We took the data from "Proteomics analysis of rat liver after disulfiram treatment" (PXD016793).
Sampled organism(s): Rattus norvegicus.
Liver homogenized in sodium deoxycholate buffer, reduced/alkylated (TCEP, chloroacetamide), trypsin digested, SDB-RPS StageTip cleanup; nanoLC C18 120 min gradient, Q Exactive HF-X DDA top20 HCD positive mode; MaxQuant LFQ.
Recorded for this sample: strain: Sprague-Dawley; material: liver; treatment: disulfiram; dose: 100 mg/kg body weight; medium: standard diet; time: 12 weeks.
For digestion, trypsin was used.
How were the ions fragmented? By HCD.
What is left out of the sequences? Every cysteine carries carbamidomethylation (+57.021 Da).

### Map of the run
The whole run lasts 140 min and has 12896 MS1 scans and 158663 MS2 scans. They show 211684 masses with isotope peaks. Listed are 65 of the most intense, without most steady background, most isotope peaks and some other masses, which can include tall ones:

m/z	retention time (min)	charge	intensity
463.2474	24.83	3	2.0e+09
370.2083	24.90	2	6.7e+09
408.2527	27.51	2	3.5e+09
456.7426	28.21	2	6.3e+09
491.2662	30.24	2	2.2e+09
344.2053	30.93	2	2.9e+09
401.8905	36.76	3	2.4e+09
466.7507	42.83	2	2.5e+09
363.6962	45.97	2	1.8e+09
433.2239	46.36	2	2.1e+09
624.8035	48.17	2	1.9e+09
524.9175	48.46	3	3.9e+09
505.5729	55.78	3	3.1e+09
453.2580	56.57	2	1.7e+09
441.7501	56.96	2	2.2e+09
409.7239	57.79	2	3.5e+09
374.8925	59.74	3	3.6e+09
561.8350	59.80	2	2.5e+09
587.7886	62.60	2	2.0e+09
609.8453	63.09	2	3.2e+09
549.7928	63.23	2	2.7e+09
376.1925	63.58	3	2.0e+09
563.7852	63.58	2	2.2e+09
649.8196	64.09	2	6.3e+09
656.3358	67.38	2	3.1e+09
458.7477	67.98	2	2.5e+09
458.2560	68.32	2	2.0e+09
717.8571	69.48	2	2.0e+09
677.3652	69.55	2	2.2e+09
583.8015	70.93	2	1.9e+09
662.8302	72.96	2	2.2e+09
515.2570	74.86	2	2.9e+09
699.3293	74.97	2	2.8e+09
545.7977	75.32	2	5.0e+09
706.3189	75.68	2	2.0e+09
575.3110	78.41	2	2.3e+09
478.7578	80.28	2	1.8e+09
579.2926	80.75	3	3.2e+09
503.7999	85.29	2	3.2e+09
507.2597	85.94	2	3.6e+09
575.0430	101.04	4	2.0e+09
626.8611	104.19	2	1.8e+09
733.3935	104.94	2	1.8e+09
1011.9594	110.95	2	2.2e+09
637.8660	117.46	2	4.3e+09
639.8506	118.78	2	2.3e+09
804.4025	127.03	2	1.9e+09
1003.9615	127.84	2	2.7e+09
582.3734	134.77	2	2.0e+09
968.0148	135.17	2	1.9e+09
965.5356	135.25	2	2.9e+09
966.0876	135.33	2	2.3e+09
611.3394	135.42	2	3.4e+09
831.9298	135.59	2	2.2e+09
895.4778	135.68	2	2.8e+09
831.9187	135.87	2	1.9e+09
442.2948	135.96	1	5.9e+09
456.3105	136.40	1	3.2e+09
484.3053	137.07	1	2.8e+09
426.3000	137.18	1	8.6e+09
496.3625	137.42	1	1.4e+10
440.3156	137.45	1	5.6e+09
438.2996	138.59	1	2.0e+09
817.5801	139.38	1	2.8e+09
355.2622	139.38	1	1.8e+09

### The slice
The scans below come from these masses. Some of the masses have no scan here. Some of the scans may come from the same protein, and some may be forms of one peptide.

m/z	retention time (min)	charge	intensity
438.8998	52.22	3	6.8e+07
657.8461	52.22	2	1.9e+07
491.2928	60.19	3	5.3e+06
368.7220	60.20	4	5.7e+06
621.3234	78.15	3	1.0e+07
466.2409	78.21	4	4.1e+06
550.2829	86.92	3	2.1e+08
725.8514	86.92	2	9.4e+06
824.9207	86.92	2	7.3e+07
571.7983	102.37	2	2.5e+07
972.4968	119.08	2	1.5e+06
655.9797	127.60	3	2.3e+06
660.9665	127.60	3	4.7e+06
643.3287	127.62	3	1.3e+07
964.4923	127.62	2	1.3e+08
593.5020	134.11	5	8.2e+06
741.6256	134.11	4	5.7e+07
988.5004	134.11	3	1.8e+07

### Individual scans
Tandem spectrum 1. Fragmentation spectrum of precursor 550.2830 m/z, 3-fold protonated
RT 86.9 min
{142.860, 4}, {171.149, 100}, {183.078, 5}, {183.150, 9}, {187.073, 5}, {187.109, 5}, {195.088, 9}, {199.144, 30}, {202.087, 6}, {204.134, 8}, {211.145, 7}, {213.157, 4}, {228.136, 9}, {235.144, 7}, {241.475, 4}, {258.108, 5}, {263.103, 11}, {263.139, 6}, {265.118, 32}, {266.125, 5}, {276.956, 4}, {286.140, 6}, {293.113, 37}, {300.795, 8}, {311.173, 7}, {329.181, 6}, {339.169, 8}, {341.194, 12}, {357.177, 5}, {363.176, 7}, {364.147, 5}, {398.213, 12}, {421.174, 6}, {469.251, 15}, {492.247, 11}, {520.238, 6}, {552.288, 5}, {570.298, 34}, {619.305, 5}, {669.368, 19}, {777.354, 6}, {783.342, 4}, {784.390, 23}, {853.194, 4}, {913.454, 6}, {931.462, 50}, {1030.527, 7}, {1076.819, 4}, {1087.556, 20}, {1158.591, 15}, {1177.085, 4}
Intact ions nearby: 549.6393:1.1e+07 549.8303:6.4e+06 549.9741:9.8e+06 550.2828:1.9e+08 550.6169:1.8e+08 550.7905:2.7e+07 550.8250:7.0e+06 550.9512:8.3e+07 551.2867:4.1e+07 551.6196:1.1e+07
Ions assigned:
204.13 → y2
341.19 → y3
398.21 → y4
469.25 → y5
570.30 → y6
669.37 → y7
784.39 → y8
931.46 → y9
1030.53 → y10
1087.56 → y11
1158.59 → y12
199.14 → b2
619.31 → b6
187.11 → y2-NH3
552.29 → y6-H2O
913.45 → y9-H2O
171.15 → a2
195.09 → GH internal
228.14 → AGV internal
235.14 → VY-CO internal
258.11 → EAG internal
263.10 → FD internal
263.14 → VY internal
265.12 → YE-CO internal
266.13 → AGH internal
293.11 → YE internal
329.18 → VTAG internal
357.18 → EAGV internal
364.15 → YEA internal
421.17 → YEAG internal
Potential peptides: {"VVYEAGVFDVTAGHGK": "firm, 99%"}

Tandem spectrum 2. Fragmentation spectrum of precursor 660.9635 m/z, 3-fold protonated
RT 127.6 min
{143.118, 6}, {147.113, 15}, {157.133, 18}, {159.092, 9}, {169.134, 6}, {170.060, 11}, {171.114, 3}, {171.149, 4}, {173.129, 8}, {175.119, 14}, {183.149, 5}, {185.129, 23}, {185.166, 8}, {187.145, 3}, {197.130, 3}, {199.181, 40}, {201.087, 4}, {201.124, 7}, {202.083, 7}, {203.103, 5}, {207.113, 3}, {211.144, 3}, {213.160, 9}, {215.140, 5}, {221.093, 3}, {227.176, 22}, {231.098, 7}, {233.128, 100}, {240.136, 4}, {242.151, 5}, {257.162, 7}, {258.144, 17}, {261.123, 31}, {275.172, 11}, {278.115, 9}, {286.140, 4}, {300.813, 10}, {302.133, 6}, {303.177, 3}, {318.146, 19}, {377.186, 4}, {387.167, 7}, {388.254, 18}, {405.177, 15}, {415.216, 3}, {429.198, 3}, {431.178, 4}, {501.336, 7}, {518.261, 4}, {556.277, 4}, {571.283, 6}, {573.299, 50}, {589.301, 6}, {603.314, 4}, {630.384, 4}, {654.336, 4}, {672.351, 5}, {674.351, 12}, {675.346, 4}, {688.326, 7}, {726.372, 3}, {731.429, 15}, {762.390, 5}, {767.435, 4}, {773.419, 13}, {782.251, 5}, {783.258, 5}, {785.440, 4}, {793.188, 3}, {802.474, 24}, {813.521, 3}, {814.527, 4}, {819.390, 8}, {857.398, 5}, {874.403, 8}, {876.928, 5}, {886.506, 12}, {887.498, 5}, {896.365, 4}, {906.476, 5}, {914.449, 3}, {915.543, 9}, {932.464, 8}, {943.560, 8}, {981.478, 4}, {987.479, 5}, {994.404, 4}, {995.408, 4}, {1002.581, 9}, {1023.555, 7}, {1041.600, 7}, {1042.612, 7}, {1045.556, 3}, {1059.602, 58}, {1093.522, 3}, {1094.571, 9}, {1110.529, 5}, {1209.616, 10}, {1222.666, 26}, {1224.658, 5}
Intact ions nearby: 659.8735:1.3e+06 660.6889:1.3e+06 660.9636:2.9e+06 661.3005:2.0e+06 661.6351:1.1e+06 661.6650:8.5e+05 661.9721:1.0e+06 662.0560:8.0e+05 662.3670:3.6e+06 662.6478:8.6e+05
Ions assigned:
175.12 → y1
573.30 → y5
688.33 → y6
874.40 → y7
987.48 → y8
185.13 → b2
782.25 → b8
994.40 → b10
556.28 → y5-NH3
157.13 → a2
159.09 → Imm-W
995.41 → b10 isotope
Potential peptides: {"IAVGSDADIVIWDPEATR and an iron(III) ion in place of three protons (+52.911 Da), position not fixed by the fragments": "tentative, 40%", "another sequence or form": "tentative, 60%"}

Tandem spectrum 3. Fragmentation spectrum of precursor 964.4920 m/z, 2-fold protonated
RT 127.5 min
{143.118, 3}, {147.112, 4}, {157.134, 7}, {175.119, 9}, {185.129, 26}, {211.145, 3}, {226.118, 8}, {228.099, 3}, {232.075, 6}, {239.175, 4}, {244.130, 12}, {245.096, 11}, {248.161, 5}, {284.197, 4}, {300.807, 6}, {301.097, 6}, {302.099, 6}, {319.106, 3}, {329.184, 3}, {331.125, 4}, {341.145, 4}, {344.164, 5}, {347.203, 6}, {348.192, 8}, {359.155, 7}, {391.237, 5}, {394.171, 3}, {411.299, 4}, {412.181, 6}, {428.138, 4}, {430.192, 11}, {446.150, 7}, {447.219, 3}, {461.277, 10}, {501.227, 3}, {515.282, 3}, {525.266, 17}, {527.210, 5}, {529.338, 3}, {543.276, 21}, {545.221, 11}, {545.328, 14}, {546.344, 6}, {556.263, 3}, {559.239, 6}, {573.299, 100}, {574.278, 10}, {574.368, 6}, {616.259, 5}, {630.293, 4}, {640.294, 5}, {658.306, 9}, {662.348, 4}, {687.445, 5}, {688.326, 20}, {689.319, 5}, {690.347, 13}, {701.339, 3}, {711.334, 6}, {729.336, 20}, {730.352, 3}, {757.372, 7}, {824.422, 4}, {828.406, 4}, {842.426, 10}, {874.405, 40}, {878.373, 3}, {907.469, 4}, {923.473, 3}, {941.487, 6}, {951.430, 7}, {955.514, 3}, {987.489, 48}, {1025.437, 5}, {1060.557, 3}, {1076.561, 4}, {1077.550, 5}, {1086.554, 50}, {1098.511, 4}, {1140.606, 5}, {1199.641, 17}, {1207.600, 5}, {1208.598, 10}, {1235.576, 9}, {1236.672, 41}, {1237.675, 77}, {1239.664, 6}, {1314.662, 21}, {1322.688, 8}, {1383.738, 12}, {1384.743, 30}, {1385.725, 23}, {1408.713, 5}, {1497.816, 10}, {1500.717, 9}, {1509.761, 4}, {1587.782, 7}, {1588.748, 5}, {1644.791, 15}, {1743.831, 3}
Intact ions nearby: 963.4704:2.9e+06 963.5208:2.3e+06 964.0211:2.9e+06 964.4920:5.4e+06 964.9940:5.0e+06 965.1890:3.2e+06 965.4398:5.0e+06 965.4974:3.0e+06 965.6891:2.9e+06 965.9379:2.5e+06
Ions assigned:
175.12 → y1
347.20 → y3
573.30 → y5
688.33 → y6
874.41 → y7
987.49 → y8
1086.55 → y9
1199.64 → y10
1314.66 → y11
1500.72 → y13
1644.79 → y15
185.13 → b2
284.20 → b3
543.28 → b6
729.34 → b8
842.43 → b9
941.49 → b10
525.27 → b6-H2O
711.33 → b8-H2O
824.42 → b9-H2O
923.47 → b10-H2O
157.13 → a2
515.28 → a6
226.12 → VGS-H2O internal
244.13 → VGS internal
331.13 → GSDA internal
359.16 → VGSD internal
Potential peptides: {"IAVGSDADIVIWDPEATR": "firm, 99%"}
Looks chimeric with: ADDKLFPGQQYLYVLR (2+, m/z 963.51): b3 302.10, b4 430.19, b6 690.35, y10 1236.67, y11 1383.74

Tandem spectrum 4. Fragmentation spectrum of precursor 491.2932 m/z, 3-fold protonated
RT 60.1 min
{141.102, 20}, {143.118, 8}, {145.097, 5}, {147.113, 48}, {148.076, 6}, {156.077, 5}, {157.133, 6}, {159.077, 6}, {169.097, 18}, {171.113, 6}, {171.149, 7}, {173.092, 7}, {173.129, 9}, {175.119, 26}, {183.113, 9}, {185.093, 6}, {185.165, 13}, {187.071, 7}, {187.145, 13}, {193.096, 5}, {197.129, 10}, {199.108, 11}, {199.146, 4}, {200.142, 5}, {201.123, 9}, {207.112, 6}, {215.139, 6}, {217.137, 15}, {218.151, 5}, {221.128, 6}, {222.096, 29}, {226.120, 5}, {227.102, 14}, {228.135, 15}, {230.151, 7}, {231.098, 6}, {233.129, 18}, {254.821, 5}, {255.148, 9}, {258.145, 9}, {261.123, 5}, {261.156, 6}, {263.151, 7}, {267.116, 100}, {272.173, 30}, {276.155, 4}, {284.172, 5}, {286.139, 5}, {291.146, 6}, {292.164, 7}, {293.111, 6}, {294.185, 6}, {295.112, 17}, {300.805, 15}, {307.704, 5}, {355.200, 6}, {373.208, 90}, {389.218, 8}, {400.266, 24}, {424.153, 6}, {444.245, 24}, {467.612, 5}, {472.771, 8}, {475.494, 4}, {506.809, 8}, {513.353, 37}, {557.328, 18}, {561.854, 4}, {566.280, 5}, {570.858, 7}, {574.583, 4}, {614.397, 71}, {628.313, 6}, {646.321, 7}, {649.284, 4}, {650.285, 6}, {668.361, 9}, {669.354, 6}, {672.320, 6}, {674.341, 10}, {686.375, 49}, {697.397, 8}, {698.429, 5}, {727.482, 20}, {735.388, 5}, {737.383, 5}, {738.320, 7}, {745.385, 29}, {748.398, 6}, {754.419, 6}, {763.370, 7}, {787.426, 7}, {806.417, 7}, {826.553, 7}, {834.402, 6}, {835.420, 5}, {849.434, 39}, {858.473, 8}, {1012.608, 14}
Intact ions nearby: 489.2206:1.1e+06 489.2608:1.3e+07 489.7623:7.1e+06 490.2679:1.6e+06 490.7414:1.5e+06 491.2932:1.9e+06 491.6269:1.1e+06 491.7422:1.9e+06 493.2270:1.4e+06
Ions assigned:
175.12 → y1
272.17 → y2
400.27 → y3
513.35 → y4
614.40 → y5
307.70 → y5(2+)
727.48 → y6
826.55 → y7
1012.61 → y9
506.81 → y9(2+)
570.86 → y10(2+)
467.61 → y12(3+)
169.10 → b2
646.32 → b6
745.39 → b7
858.47 → b8
255.15 → y2-NH3
561.85 → y10-H2O(2+)
628.31 → b6-H2O
141.10 → a2
286.14 → GEV internal
389.22 → PYK internal
Potential peptides: {"APYKGEVITLKPR": "firm, 99%"}
Looks chimeric with: MYELAPEK (2+, m/z 490.74): y1 147.11, y2 276.16, b2 295.11, y3 373.21, b3 424.15, y4 444.25, y5 557.33, y6 686.38, y7 849.43

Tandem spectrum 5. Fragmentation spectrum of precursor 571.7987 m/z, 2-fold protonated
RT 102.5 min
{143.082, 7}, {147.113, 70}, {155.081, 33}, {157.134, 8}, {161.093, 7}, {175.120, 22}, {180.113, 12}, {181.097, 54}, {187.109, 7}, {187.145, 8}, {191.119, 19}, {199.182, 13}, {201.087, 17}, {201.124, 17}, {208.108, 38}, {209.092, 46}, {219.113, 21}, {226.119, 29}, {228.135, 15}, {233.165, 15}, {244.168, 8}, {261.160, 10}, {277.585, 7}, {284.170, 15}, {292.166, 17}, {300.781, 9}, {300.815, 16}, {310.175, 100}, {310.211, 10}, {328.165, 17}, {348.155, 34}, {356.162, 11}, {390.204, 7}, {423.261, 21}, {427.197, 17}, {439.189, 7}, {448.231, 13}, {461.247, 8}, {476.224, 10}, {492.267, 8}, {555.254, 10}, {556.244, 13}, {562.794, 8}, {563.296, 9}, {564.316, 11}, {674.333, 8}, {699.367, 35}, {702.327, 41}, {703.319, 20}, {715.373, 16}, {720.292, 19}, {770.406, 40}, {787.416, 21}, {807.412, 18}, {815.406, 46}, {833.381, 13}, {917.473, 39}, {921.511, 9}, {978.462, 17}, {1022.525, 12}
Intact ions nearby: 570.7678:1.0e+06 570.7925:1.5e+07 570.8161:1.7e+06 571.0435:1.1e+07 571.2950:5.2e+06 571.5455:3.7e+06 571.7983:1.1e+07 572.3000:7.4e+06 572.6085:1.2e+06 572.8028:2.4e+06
Ions assigned:
147.11 → y1
310.18 → y2
423.26 → y3
699.37 → y5
770.41 → y6
917.47 → y7
226.12 → b2
292.17 → y2-H2O
208.11 → b2-H2O
209.09 → b2-NH3
356.16 → b3-NH3
427.20 → b4-NH3
555.25 → b5-H2O
556.24 → b5-NH3
702.33 → b6-H2O
815.41 → b7-H2O
978.46 → b8-H2O
562.79 → precursor-H2O(2+)
191.12 → FA-CO internal
201.09 → AE internal
219.11 → FA internal
233.17 → FI-CO internal
261.16 → FI internal
348.16 → FAE internal
390.20 → EFI internal
563.30 → precursor-H2O(2+) isotope
Potential peptides: {"QPFAEFIYK": "firm, 99%"}

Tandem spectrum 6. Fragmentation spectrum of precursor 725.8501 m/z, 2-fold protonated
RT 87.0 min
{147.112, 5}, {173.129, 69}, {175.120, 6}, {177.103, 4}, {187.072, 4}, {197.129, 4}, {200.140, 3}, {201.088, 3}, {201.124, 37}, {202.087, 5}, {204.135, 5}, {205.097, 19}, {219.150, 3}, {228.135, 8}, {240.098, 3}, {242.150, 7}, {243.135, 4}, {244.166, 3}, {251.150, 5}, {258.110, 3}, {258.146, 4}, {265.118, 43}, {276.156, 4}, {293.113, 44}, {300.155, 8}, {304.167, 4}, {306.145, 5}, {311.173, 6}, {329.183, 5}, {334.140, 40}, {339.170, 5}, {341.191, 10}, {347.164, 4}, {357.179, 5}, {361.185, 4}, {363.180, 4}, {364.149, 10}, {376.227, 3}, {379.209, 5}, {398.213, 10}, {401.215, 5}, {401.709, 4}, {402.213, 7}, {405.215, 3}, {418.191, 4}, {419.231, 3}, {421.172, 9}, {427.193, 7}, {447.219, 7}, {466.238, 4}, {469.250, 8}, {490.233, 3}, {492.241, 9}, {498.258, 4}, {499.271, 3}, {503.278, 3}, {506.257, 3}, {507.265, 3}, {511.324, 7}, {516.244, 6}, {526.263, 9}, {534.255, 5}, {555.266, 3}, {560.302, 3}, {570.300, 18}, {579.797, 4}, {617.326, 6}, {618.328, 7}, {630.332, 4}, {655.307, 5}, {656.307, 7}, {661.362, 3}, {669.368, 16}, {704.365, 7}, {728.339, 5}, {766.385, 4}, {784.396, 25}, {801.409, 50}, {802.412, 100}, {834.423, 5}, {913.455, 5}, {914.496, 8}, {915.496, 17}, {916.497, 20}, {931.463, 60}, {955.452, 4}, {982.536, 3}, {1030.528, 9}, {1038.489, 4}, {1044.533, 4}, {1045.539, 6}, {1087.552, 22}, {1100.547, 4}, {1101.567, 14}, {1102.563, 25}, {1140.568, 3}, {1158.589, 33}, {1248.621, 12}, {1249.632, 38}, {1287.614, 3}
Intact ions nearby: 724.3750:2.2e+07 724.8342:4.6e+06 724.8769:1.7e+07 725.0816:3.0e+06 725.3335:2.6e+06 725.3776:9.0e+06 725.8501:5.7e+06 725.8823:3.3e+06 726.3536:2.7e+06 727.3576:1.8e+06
Relative to scan 1, the neutral mass is about 198.14 Da lighter. The two peak together, so the shorter may have broken off the longer in the ion source. Shared peaks include scan 1's y5, y6, y7, y8, y9, y10, y11 and y12. Shifted by that mass: scan 1's b6 to 421.17 (b4 here).
Ions assigned:
147.11 → y1
204.14 → y2
341.19 → y3
398.21 → y4
469.25 → y5
570.30 → y6
669.37 → y7
784.40 → y8
931.46 → y9
466.24 → y9(2+)
1030.53 → y10
1087.55 → y11
1158.59 → y12
579.80 → y12(2+)
293.11 → b2
364.15 → b3
421.17 → b4
766.39 → y8-H2O
913.46 → y9-H2O
1140.57 → y12-H2O
265.12 → a2
228.14 → AGV internal
240.10 → EAG-H2O internal
258.11 → EAG internal
304.17 → GVF internal
329.18 → VTAG internal
357.18 → EAGV internal
Potential peptides: {"YEAGVFDVTAGHGK": "firm, 99%"}

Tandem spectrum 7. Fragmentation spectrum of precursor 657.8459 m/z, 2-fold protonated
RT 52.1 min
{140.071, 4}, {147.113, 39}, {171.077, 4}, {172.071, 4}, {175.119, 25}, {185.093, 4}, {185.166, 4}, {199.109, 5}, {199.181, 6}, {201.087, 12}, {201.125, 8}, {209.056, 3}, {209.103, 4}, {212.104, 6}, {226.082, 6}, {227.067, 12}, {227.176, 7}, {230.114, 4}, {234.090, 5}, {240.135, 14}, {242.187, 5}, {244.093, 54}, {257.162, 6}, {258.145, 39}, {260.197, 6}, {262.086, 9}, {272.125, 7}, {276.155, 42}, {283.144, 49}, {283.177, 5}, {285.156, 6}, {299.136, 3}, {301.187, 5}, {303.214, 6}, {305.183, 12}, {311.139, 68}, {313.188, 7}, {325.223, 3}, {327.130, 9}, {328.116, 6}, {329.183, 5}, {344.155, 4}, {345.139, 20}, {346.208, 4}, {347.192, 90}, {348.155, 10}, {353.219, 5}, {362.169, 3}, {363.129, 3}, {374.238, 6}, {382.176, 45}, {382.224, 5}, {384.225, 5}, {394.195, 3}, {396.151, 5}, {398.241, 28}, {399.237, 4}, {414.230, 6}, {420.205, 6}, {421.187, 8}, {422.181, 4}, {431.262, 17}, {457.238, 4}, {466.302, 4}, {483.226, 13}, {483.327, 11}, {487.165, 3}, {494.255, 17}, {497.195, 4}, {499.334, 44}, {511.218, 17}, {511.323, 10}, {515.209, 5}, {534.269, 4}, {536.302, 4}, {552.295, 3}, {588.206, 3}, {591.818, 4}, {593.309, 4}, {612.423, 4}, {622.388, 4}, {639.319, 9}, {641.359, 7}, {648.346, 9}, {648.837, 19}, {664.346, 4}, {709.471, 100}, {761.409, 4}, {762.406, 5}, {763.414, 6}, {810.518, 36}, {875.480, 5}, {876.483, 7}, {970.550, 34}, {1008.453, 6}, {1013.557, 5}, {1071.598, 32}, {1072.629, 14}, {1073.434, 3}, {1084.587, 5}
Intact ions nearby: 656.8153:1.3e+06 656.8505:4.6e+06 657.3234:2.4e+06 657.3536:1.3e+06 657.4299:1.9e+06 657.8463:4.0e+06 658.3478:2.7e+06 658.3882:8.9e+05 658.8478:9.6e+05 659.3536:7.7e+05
Ions assigned:
175.12 → y1
303.21 → y2
499.33 → y4
612.42 → y5
709.47 → y6
810.52 → y7
970.55 → y8
1071.60 → y9
536.30 → y9(2+)
244.09 → b2
345.14 → b3
591.82 → y10-NH3(2+)
226.08 → b2-H2O
227.07 → b2-NH3
327.13 → b3-H2O
328.12 → b3-NH3
487.17 → b4-H2O
588.21 → b5-H2O
648.84 → precursor-H2O(2+)
325.22 → PVK internal
Potential peptides: {"DQTCTPIPVKR": "firm, 99%"}

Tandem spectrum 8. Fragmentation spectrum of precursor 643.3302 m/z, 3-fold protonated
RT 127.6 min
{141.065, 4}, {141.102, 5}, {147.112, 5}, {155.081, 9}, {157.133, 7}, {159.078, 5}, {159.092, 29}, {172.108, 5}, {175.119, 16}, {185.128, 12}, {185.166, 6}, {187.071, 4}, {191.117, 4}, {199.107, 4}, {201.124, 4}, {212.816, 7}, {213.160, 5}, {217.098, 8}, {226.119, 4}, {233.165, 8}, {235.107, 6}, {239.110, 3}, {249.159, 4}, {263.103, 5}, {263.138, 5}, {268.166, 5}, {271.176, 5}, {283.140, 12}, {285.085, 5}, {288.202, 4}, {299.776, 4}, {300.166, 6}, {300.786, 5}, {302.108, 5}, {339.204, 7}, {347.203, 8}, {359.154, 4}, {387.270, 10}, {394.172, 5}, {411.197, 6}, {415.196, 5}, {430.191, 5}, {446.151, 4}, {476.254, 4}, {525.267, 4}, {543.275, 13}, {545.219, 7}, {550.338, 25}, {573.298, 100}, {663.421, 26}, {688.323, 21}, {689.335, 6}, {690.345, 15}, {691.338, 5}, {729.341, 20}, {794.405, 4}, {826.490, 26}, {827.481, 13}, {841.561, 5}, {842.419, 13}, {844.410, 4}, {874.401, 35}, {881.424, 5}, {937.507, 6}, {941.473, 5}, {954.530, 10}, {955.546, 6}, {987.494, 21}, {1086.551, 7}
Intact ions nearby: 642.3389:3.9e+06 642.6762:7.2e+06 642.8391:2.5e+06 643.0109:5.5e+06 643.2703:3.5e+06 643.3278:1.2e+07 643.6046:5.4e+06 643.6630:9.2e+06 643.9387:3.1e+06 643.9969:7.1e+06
Same neutral mass as scan 3, in a different charge state and at about the same time. Shared peaks include scan 3's b9, y1, y3, y5, y6, y7, y8 and y9.
Ions assigned:
175.12 → y1
347.20 → y3
573.30 → y5
688.32 → y6
874.40 → y7
987.49 → y8
1086.55 → y9
185.13 → b2
543.28 → b6
729.34 → b8
842.42 → b9
525.27 → b6-H2O
157.13 → a2
185.17 → IV-CO internal
213.16 → IV internal
359.15 → VGSD internal
415.20 → IWD internal
159.09 → Imm-W
Potential peptides: {"IAVGSDADIVIWDPEATR": "firm, 99%"}
Looks chimeric with: ADDKLFPGQQYLYVLR (3+, m/z 642.68): b2 187.07, y2 288.20, y3 387.27, b4 430.19, y5 663.42, b6 690.35

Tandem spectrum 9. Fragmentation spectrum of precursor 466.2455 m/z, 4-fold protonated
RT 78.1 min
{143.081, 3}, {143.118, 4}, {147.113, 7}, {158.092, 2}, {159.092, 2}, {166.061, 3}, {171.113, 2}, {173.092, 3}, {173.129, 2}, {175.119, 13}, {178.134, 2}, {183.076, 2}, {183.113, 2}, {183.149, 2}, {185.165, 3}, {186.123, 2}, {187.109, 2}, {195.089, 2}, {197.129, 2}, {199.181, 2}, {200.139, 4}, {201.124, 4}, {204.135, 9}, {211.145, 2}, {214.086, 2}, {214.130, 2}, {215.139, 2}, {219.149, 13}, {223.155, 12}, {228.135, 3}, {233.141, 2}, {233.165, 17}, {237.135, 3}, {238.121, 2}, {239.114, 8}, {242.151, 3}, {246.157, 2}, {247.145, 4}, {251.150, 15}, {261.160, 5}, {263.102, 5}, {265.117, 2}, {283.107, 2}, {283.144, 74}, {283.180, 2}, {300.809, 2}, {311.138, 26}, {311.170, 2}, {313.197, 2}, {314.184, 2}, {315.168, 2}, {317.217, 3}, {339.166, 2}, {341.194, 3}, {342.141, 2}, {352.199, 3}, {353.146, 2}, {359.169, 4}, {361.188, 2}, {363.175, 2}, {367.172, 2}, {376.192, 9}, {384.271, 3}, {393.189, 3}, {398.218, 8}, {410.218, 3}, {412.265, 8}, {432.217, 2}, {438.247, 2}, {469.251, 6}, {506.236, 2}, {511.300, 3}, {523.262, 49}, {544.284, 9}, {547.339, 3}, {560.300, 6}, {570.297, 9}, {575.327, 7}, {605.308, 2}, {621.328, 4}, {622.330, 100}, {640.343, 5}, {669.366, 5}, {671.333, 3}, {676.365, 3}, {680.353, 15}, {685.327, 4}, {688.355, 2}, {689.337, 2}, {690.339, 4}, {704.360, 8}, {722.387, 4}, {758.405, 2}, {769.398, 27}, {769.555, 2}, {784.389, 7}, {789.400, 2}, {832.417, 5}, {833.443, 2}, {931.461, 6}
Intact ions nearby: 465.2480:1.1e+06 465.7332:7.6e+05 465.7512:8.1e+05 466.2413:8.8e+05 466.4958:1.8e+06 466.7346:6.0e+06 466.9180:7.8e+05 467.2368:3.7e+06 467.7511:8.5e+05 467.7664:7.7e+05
Against scan 1, this peptide measures about 213.13 Da heavier. Shared peaks include scan 1's y2, y3, y4, y5, y6, y7, y8 and y9. Moved by the same mass: scan 1's b2 to 412.27 (b4 here), b6 to 832.42 (b8 here).
Ions assigned:
147.11 → y1
204.14 → y2
341.19 → y3
398.22 → y4
469.25 → y5
570.30 → y6
669.37 → y7
784.39 → y8
931.46 → y9
544.28 → y11(2+)
214.13 → b2
313.20 → b3
412.27 → b4
575.33 → b5
704.36 → b6
832.42 → b8
186.12 → y2-H2O
187.11 → y2-NH3
688.36 → b13-H2O(2+)
384.27 → a4
Potential peptides: {"GRVVYEAGVFDVTAGHGK": "firm, 99%"}

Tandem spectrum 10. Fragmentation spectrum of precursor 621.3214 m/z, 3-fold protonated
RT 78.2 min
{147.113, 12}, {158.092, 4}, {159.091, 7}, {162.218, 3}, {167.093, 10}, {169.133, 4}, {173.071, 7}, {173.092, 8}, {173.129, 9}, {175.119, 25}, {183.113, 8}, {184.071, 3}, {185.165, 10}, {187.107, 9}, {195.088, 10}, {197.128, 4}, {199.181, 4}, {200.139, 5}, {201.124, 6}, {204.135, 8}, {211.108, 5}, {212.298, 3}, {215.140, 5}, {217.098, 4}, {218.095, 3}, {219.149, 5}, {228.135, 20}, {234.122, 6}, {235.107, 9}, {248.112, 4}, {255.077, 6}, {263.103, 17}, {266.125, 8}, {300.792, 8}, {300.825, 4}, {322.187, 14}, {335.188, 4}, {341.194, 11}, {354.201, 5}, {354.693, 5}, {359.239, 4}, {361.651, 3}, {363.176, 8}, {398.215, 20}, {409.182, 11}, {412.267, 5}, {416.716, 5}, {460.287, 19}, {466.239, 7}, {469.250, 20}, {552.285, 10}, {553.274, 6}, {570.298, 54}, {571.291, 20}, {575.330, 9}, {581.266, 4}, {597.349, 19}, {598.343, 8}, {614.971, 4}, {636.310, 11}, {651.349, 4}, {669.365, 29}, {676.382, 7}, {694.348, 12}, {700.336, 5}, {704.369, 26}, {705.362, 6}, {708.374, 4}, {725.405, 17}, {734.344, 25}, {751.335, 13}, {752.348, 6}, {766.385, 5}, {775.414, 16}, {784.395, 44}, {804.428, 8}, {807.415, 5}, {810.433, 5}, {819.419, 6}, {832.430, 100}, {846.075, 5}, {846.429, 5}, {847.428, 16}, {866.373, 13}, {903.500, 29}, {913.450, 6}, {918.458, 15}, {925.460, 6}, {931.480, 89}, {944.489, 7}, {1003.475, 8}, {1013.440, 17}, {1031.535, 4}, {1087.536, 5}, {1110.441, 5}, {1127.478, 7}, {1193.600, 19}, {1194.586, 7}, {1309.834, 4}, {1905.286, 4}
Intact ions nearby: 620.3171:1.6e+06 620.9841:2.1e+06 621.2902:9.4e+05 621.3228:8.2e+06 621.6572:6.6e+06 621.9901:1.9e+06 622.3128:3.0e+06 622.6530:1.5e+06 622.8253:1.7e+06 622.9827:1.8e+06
Same neutral mass as scan 9, at another charge and at about the same time. Recurring here: that scan's y2, y3, y4, y5, y6, y7, y8 and y9.
Ions assigned:
147.11 → y1
204.14 → y2
341.19 → y3
398.22 → y4
469.25 → y5
570.30 → y6
669.37 → y7
335.19 → y7(2+)
784.40 → y8
931.48 → y9
466.24 → y9(2+)
1087.54 → y11
412.27 → b4
575.33 → b5
704.37 → b6
775.41 → b7
832.43 → b8
416.72 → b8(2+)
1193.60 → b11
187.11 → y2-NH3
552.29 → y6-H2O
553.27 → y6-NH3
651.35 → y7-H2O
766.39 → y8-H2O
913.45 → y9-H2O
571.29 → y12-NH3(2+)
676.38 → a6
167.09 → GH-CO internal
173.09 → TA internal
173.13 → VT-CO internal
183.11 → VT-H2O internal
195.09 → GH internal
201.12 → VT internal
228.14 → AGV internal
235.11 → FD-CO internal
263.10 → FD internal
266.13 → AGH internal
Potential peptides: {"GRVVYEAGVFDVTAGHGK": "firm, 99%"}

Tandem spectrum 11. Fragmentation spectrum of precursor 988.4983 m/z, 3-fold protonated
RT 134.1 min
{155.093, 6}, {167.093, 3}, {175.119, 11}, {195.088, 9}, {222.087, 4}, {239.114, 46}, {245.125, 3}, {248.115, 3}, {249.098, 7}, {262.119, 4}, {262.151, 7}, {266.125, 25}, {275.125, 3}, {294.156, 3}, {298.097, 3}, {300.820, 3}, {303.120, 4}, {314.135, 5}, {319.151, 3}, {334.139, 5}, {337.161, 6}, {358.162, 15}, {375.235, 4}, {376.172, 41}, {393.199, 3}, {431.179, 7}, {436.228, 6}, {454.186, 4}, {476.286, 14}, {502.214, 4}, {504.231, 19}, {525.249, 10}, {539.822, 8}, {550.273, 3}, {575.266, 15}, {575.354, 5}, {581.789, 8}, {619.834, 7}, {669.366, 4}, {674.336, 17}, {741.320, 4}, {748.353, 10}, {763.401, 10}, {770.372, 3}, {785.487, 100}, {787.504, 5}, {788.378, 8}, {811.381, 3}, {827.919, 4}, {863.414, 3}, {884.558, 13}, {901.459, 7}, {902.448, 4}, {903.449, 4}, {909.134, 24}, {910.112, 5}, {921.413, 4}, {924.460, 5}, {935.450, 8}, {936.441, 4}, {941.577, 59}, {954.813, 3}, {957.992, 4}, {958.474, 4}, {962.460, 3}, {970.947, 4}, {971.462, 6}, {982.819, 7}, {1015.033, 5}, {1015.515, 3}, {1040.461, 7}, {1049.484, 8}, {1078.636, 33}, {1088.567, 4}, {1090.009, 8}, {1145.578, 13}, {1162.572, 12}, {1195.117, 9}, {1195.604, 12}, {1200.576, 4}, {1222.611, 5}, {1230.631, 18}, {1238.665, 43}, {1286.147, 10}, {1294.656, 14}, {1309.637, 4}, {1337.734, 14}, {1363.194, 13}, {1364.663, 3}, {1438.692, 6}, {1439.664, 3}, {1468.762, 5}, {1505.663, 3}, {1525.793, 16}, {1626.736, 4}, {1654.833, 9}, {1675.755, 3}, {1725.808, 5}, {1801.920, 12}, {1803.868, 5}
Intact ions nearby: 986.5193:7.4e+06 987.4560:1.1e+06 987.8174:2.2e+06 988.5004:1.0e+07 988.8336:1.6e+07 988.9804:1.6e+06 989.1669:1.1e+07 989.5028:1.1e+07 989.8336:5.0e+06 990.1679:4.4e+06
Ions assigned:
175.12 → y1
262.15 → y2
375.24 → y3
476.29 → y4
575.35 → y5
785.49 → y7
884.56 → y8
941.58 → y9
1078.64 → y10
539.82 → y10(2+)
1238.67 → y11
619.83 → y11(2+)
1337.73 → y12
669.37 → y12(2+)
1468.76 → y13
1525.79 → y14
763.40 → y14(2+)
1654.83 → y15
827.92 → y15(2+)
1801.92 → y16
901.46 → y16(2+)
957.99 → y17(2+)
1015.03 → y18(2+)
1088.57 → y19(2+)
1145.58 → y20(2+)
1195.12 → y21(2+)
1230.63 → y22(2+)
1294.66 → y23(2+)
1363.19 → y24(2+)
909.13 → y24(3+)
954.81 → y25(3+)
239.11 → b2
376.17 → b3
504.23 → b4
575.27 → b5
674.34 → b6
788.38 → b7
935.45 → b8
1049.48 → b9
525.25 → b9(2+)
1162.57 → b10
581.79 → b10(2+)
1309.64 → b11
1438.69 → b12
748.35 → b13(2+)
1626.74 → b14
1725.81 → b15
863.41 → b15(2+)
1040.46 → b18(2+)
1090.01 → b19(2+)
245.13 → y2-NH3
358.16 → b3-H2O
770.37 → b7-H2O
982.82 → precursor-NH3(3+)
167.09 → HG-CO internal
195.09 → HG internal
262.12 → NF internal
266.13 → HQ internal
275.13 → HH internal
294.16 → HGV internal
298.10 → CH internal
334.14 → FEG internal
337.16 → HQA internal
436.23 → HQAV internal
454.19 → VCHG internal
Potential peptides: {"THHQAVNFNIFEGMVCHGVPLVTISR": "firm, 99%"}

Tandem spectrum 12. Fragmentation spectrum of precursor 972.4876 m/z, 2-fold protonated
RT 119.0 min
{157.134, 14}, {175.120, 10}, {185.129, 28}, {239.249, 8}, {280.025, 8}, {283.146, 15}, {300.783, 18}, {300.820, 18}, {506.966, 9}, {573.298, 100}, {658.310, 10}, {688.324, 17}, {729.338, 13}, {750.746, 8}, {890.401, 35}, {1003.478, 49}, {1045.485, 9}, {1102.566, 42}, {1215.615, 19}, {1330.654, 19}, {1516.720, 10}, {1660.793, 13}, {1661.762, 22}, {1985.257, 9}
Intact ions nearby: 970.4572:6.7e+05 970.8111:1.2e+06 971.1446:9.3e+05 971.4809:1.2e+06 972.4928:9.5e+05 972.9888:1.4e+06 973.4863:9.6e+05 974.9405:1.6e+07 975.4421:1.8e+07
Compared with scan 3, this peptide measures about 15.99 Da heavier. The peaks in common include that scan's b2, b8, y1, y5 and y6. Moved by the same mass: that scan's y7 to 890.40, y8 to 1003.48, y9 to 1102.57, y10 to 1215.62, y11 to 1330.65.
Ions assigned:
175.12 → y1
573.30 → y5
688.32 → y6
890.40 → y7
1003.48 → y8
1102.57 → y9
1215.62 → y10
1330.65 → y11
1516.72 → y13
1660.79 → y15
185.13 → b2
729.34 → b8
157.13 → a2
Potential peptides: {"IAVGSDADIVIW[Oxidation]DPEATR": "good, 90%"}

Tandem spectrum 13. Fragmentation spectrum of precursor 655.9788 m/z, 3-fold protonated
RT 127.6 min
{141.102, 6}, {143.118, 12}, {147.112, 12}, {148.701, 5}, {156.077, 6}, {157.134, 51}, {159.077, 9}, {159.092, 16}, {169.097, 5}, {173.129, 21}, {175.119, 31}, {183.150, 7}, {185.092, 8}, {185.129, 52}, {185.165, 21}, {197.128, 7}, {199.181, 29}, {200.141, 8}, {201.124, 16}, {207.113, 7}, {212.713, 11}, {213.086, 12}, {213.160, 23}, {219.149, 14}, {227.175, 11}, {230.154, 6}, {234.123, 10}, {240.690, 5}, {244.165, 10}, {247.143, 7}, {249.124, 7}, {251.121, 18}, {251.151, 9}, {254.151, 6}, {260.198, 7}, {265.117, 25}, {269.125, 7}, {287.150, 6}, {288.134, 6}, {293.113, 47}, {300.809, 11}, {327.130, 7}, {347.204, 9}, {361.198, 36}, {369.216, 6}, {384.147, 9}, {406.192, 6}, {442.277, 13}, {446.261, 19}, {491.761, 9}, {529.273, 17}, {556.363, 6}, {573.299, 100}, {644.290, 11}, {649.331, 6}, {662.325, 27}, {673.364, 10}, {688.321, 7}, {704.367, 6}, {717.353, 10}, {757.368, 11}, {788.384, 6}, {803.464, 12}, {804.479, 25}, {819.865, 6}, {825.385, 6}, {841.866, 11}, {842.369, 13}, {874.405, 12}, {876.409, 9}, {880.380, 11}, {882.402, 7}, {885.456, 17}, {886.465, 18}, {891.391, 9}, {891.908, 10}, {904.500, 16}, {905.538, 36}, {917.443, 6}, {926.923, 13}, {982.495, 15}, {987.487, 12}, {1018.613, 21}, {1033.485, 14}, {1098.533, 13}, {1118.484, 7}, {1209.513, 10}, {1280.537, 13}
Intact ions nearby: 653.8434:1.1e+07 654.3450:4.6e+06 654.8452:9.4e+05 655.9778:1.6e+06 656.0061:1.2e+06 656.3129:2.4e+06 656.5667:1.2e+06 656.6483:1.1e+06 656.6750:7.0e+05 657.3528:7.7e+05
Relative to scan 3, the neutral mass is about 37.95 Da heavier. The peaks in common include scan 3's b2, y1, y3, y5, y6, y7 and y8. Shifted by that mass: scan 3's b9 to 880.38.
Ions assigned:
175.12 → y1
347.20 → y3
573.30 → y5
287.15 → y5(2+)
688.32 → y6
874.41 → y7
987.49 → y8
841.87 → y15(2+)
891.39 → y16(2+)
926.92 → y17(2+)
185.13 → b2
880.38 → b9
649.33 → y11-NH3(2+)
882.40 → y16-H2O(2+)
157.13 → a2
159.09 → Imm-W
842.37 → y15(2+) isotope
Potential peptides: {"IAVGSDADIVIWDPEATR + a calcium ion in place of two protons (+37.947 Da) (site open)": "good, 90%"}

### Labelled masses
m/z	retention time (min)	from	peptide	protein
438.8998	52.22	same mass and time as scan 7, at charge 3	DQTCTPIPVKR	Dpys
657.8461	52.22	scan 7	DQTCTPIPVKR	Dpys
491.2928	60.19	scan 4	APYKGEVITLKPR	Dpys
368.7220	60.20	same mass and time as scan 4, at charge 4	APYKGEVITLKPR	Dpys
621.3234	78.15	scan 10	GRVVYEAGVFDVTAGHGK	Dpys
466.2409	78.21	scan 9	GRVVYEAGVFDVTAGHGK	Dpys
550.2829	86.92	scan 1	VVYEAGVFDVTAGHGK	Dpys
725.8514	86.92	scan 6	YEAGVFDVTAGHGK	Dpys
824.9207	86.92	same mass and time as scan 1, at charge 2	VVYEAGVFDVTAGHGK	Dpys
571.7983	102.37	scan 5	QPFAEFIYK	Dpys
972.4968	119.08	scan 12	IAVGSDADIVIW[Oxidation]DPEATR	Dpys
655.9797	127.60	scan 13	IAVGSDADIVIWDPEATR, carrying a calcium ion in place of two protons (+37.947 Da) at an undetermined site	Dpys
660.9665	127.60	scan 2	IAVGSDADIVIWDPEATR and an iron(III) ion in place of three protons (+52.911 Da), position not fixed by the fragments (only a guess)	Dpys, if the peptide is right
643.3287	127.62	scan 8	IAVGSDADIVIWDPEATR	Dpys
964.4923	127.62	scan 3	IAVGSDADIVIWDPEATR	Dpys
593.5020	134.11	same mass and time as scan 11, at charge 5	THHQAVNFNIFEGMVCHGVPLVTISR	Dpys
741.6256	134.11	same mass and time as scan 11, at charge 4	THHQAVNFNIFEGMVCHGVPLVTISR	Dpys
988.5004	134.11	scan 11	THHQAVNFNIFEGMVCHGVPLVTISR	Dpys

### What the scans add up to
- Scans 1, 3, 4, 5, 6, 7, 8, 9, 10, 11, 12 and 13: 8 peptides of Dihydropyrimidinase (Dpys, Q63150). These scans cover residues 395-412, 418-461, 466-474 and 480-503 of its 519 residues. Scan 2 may belong here too.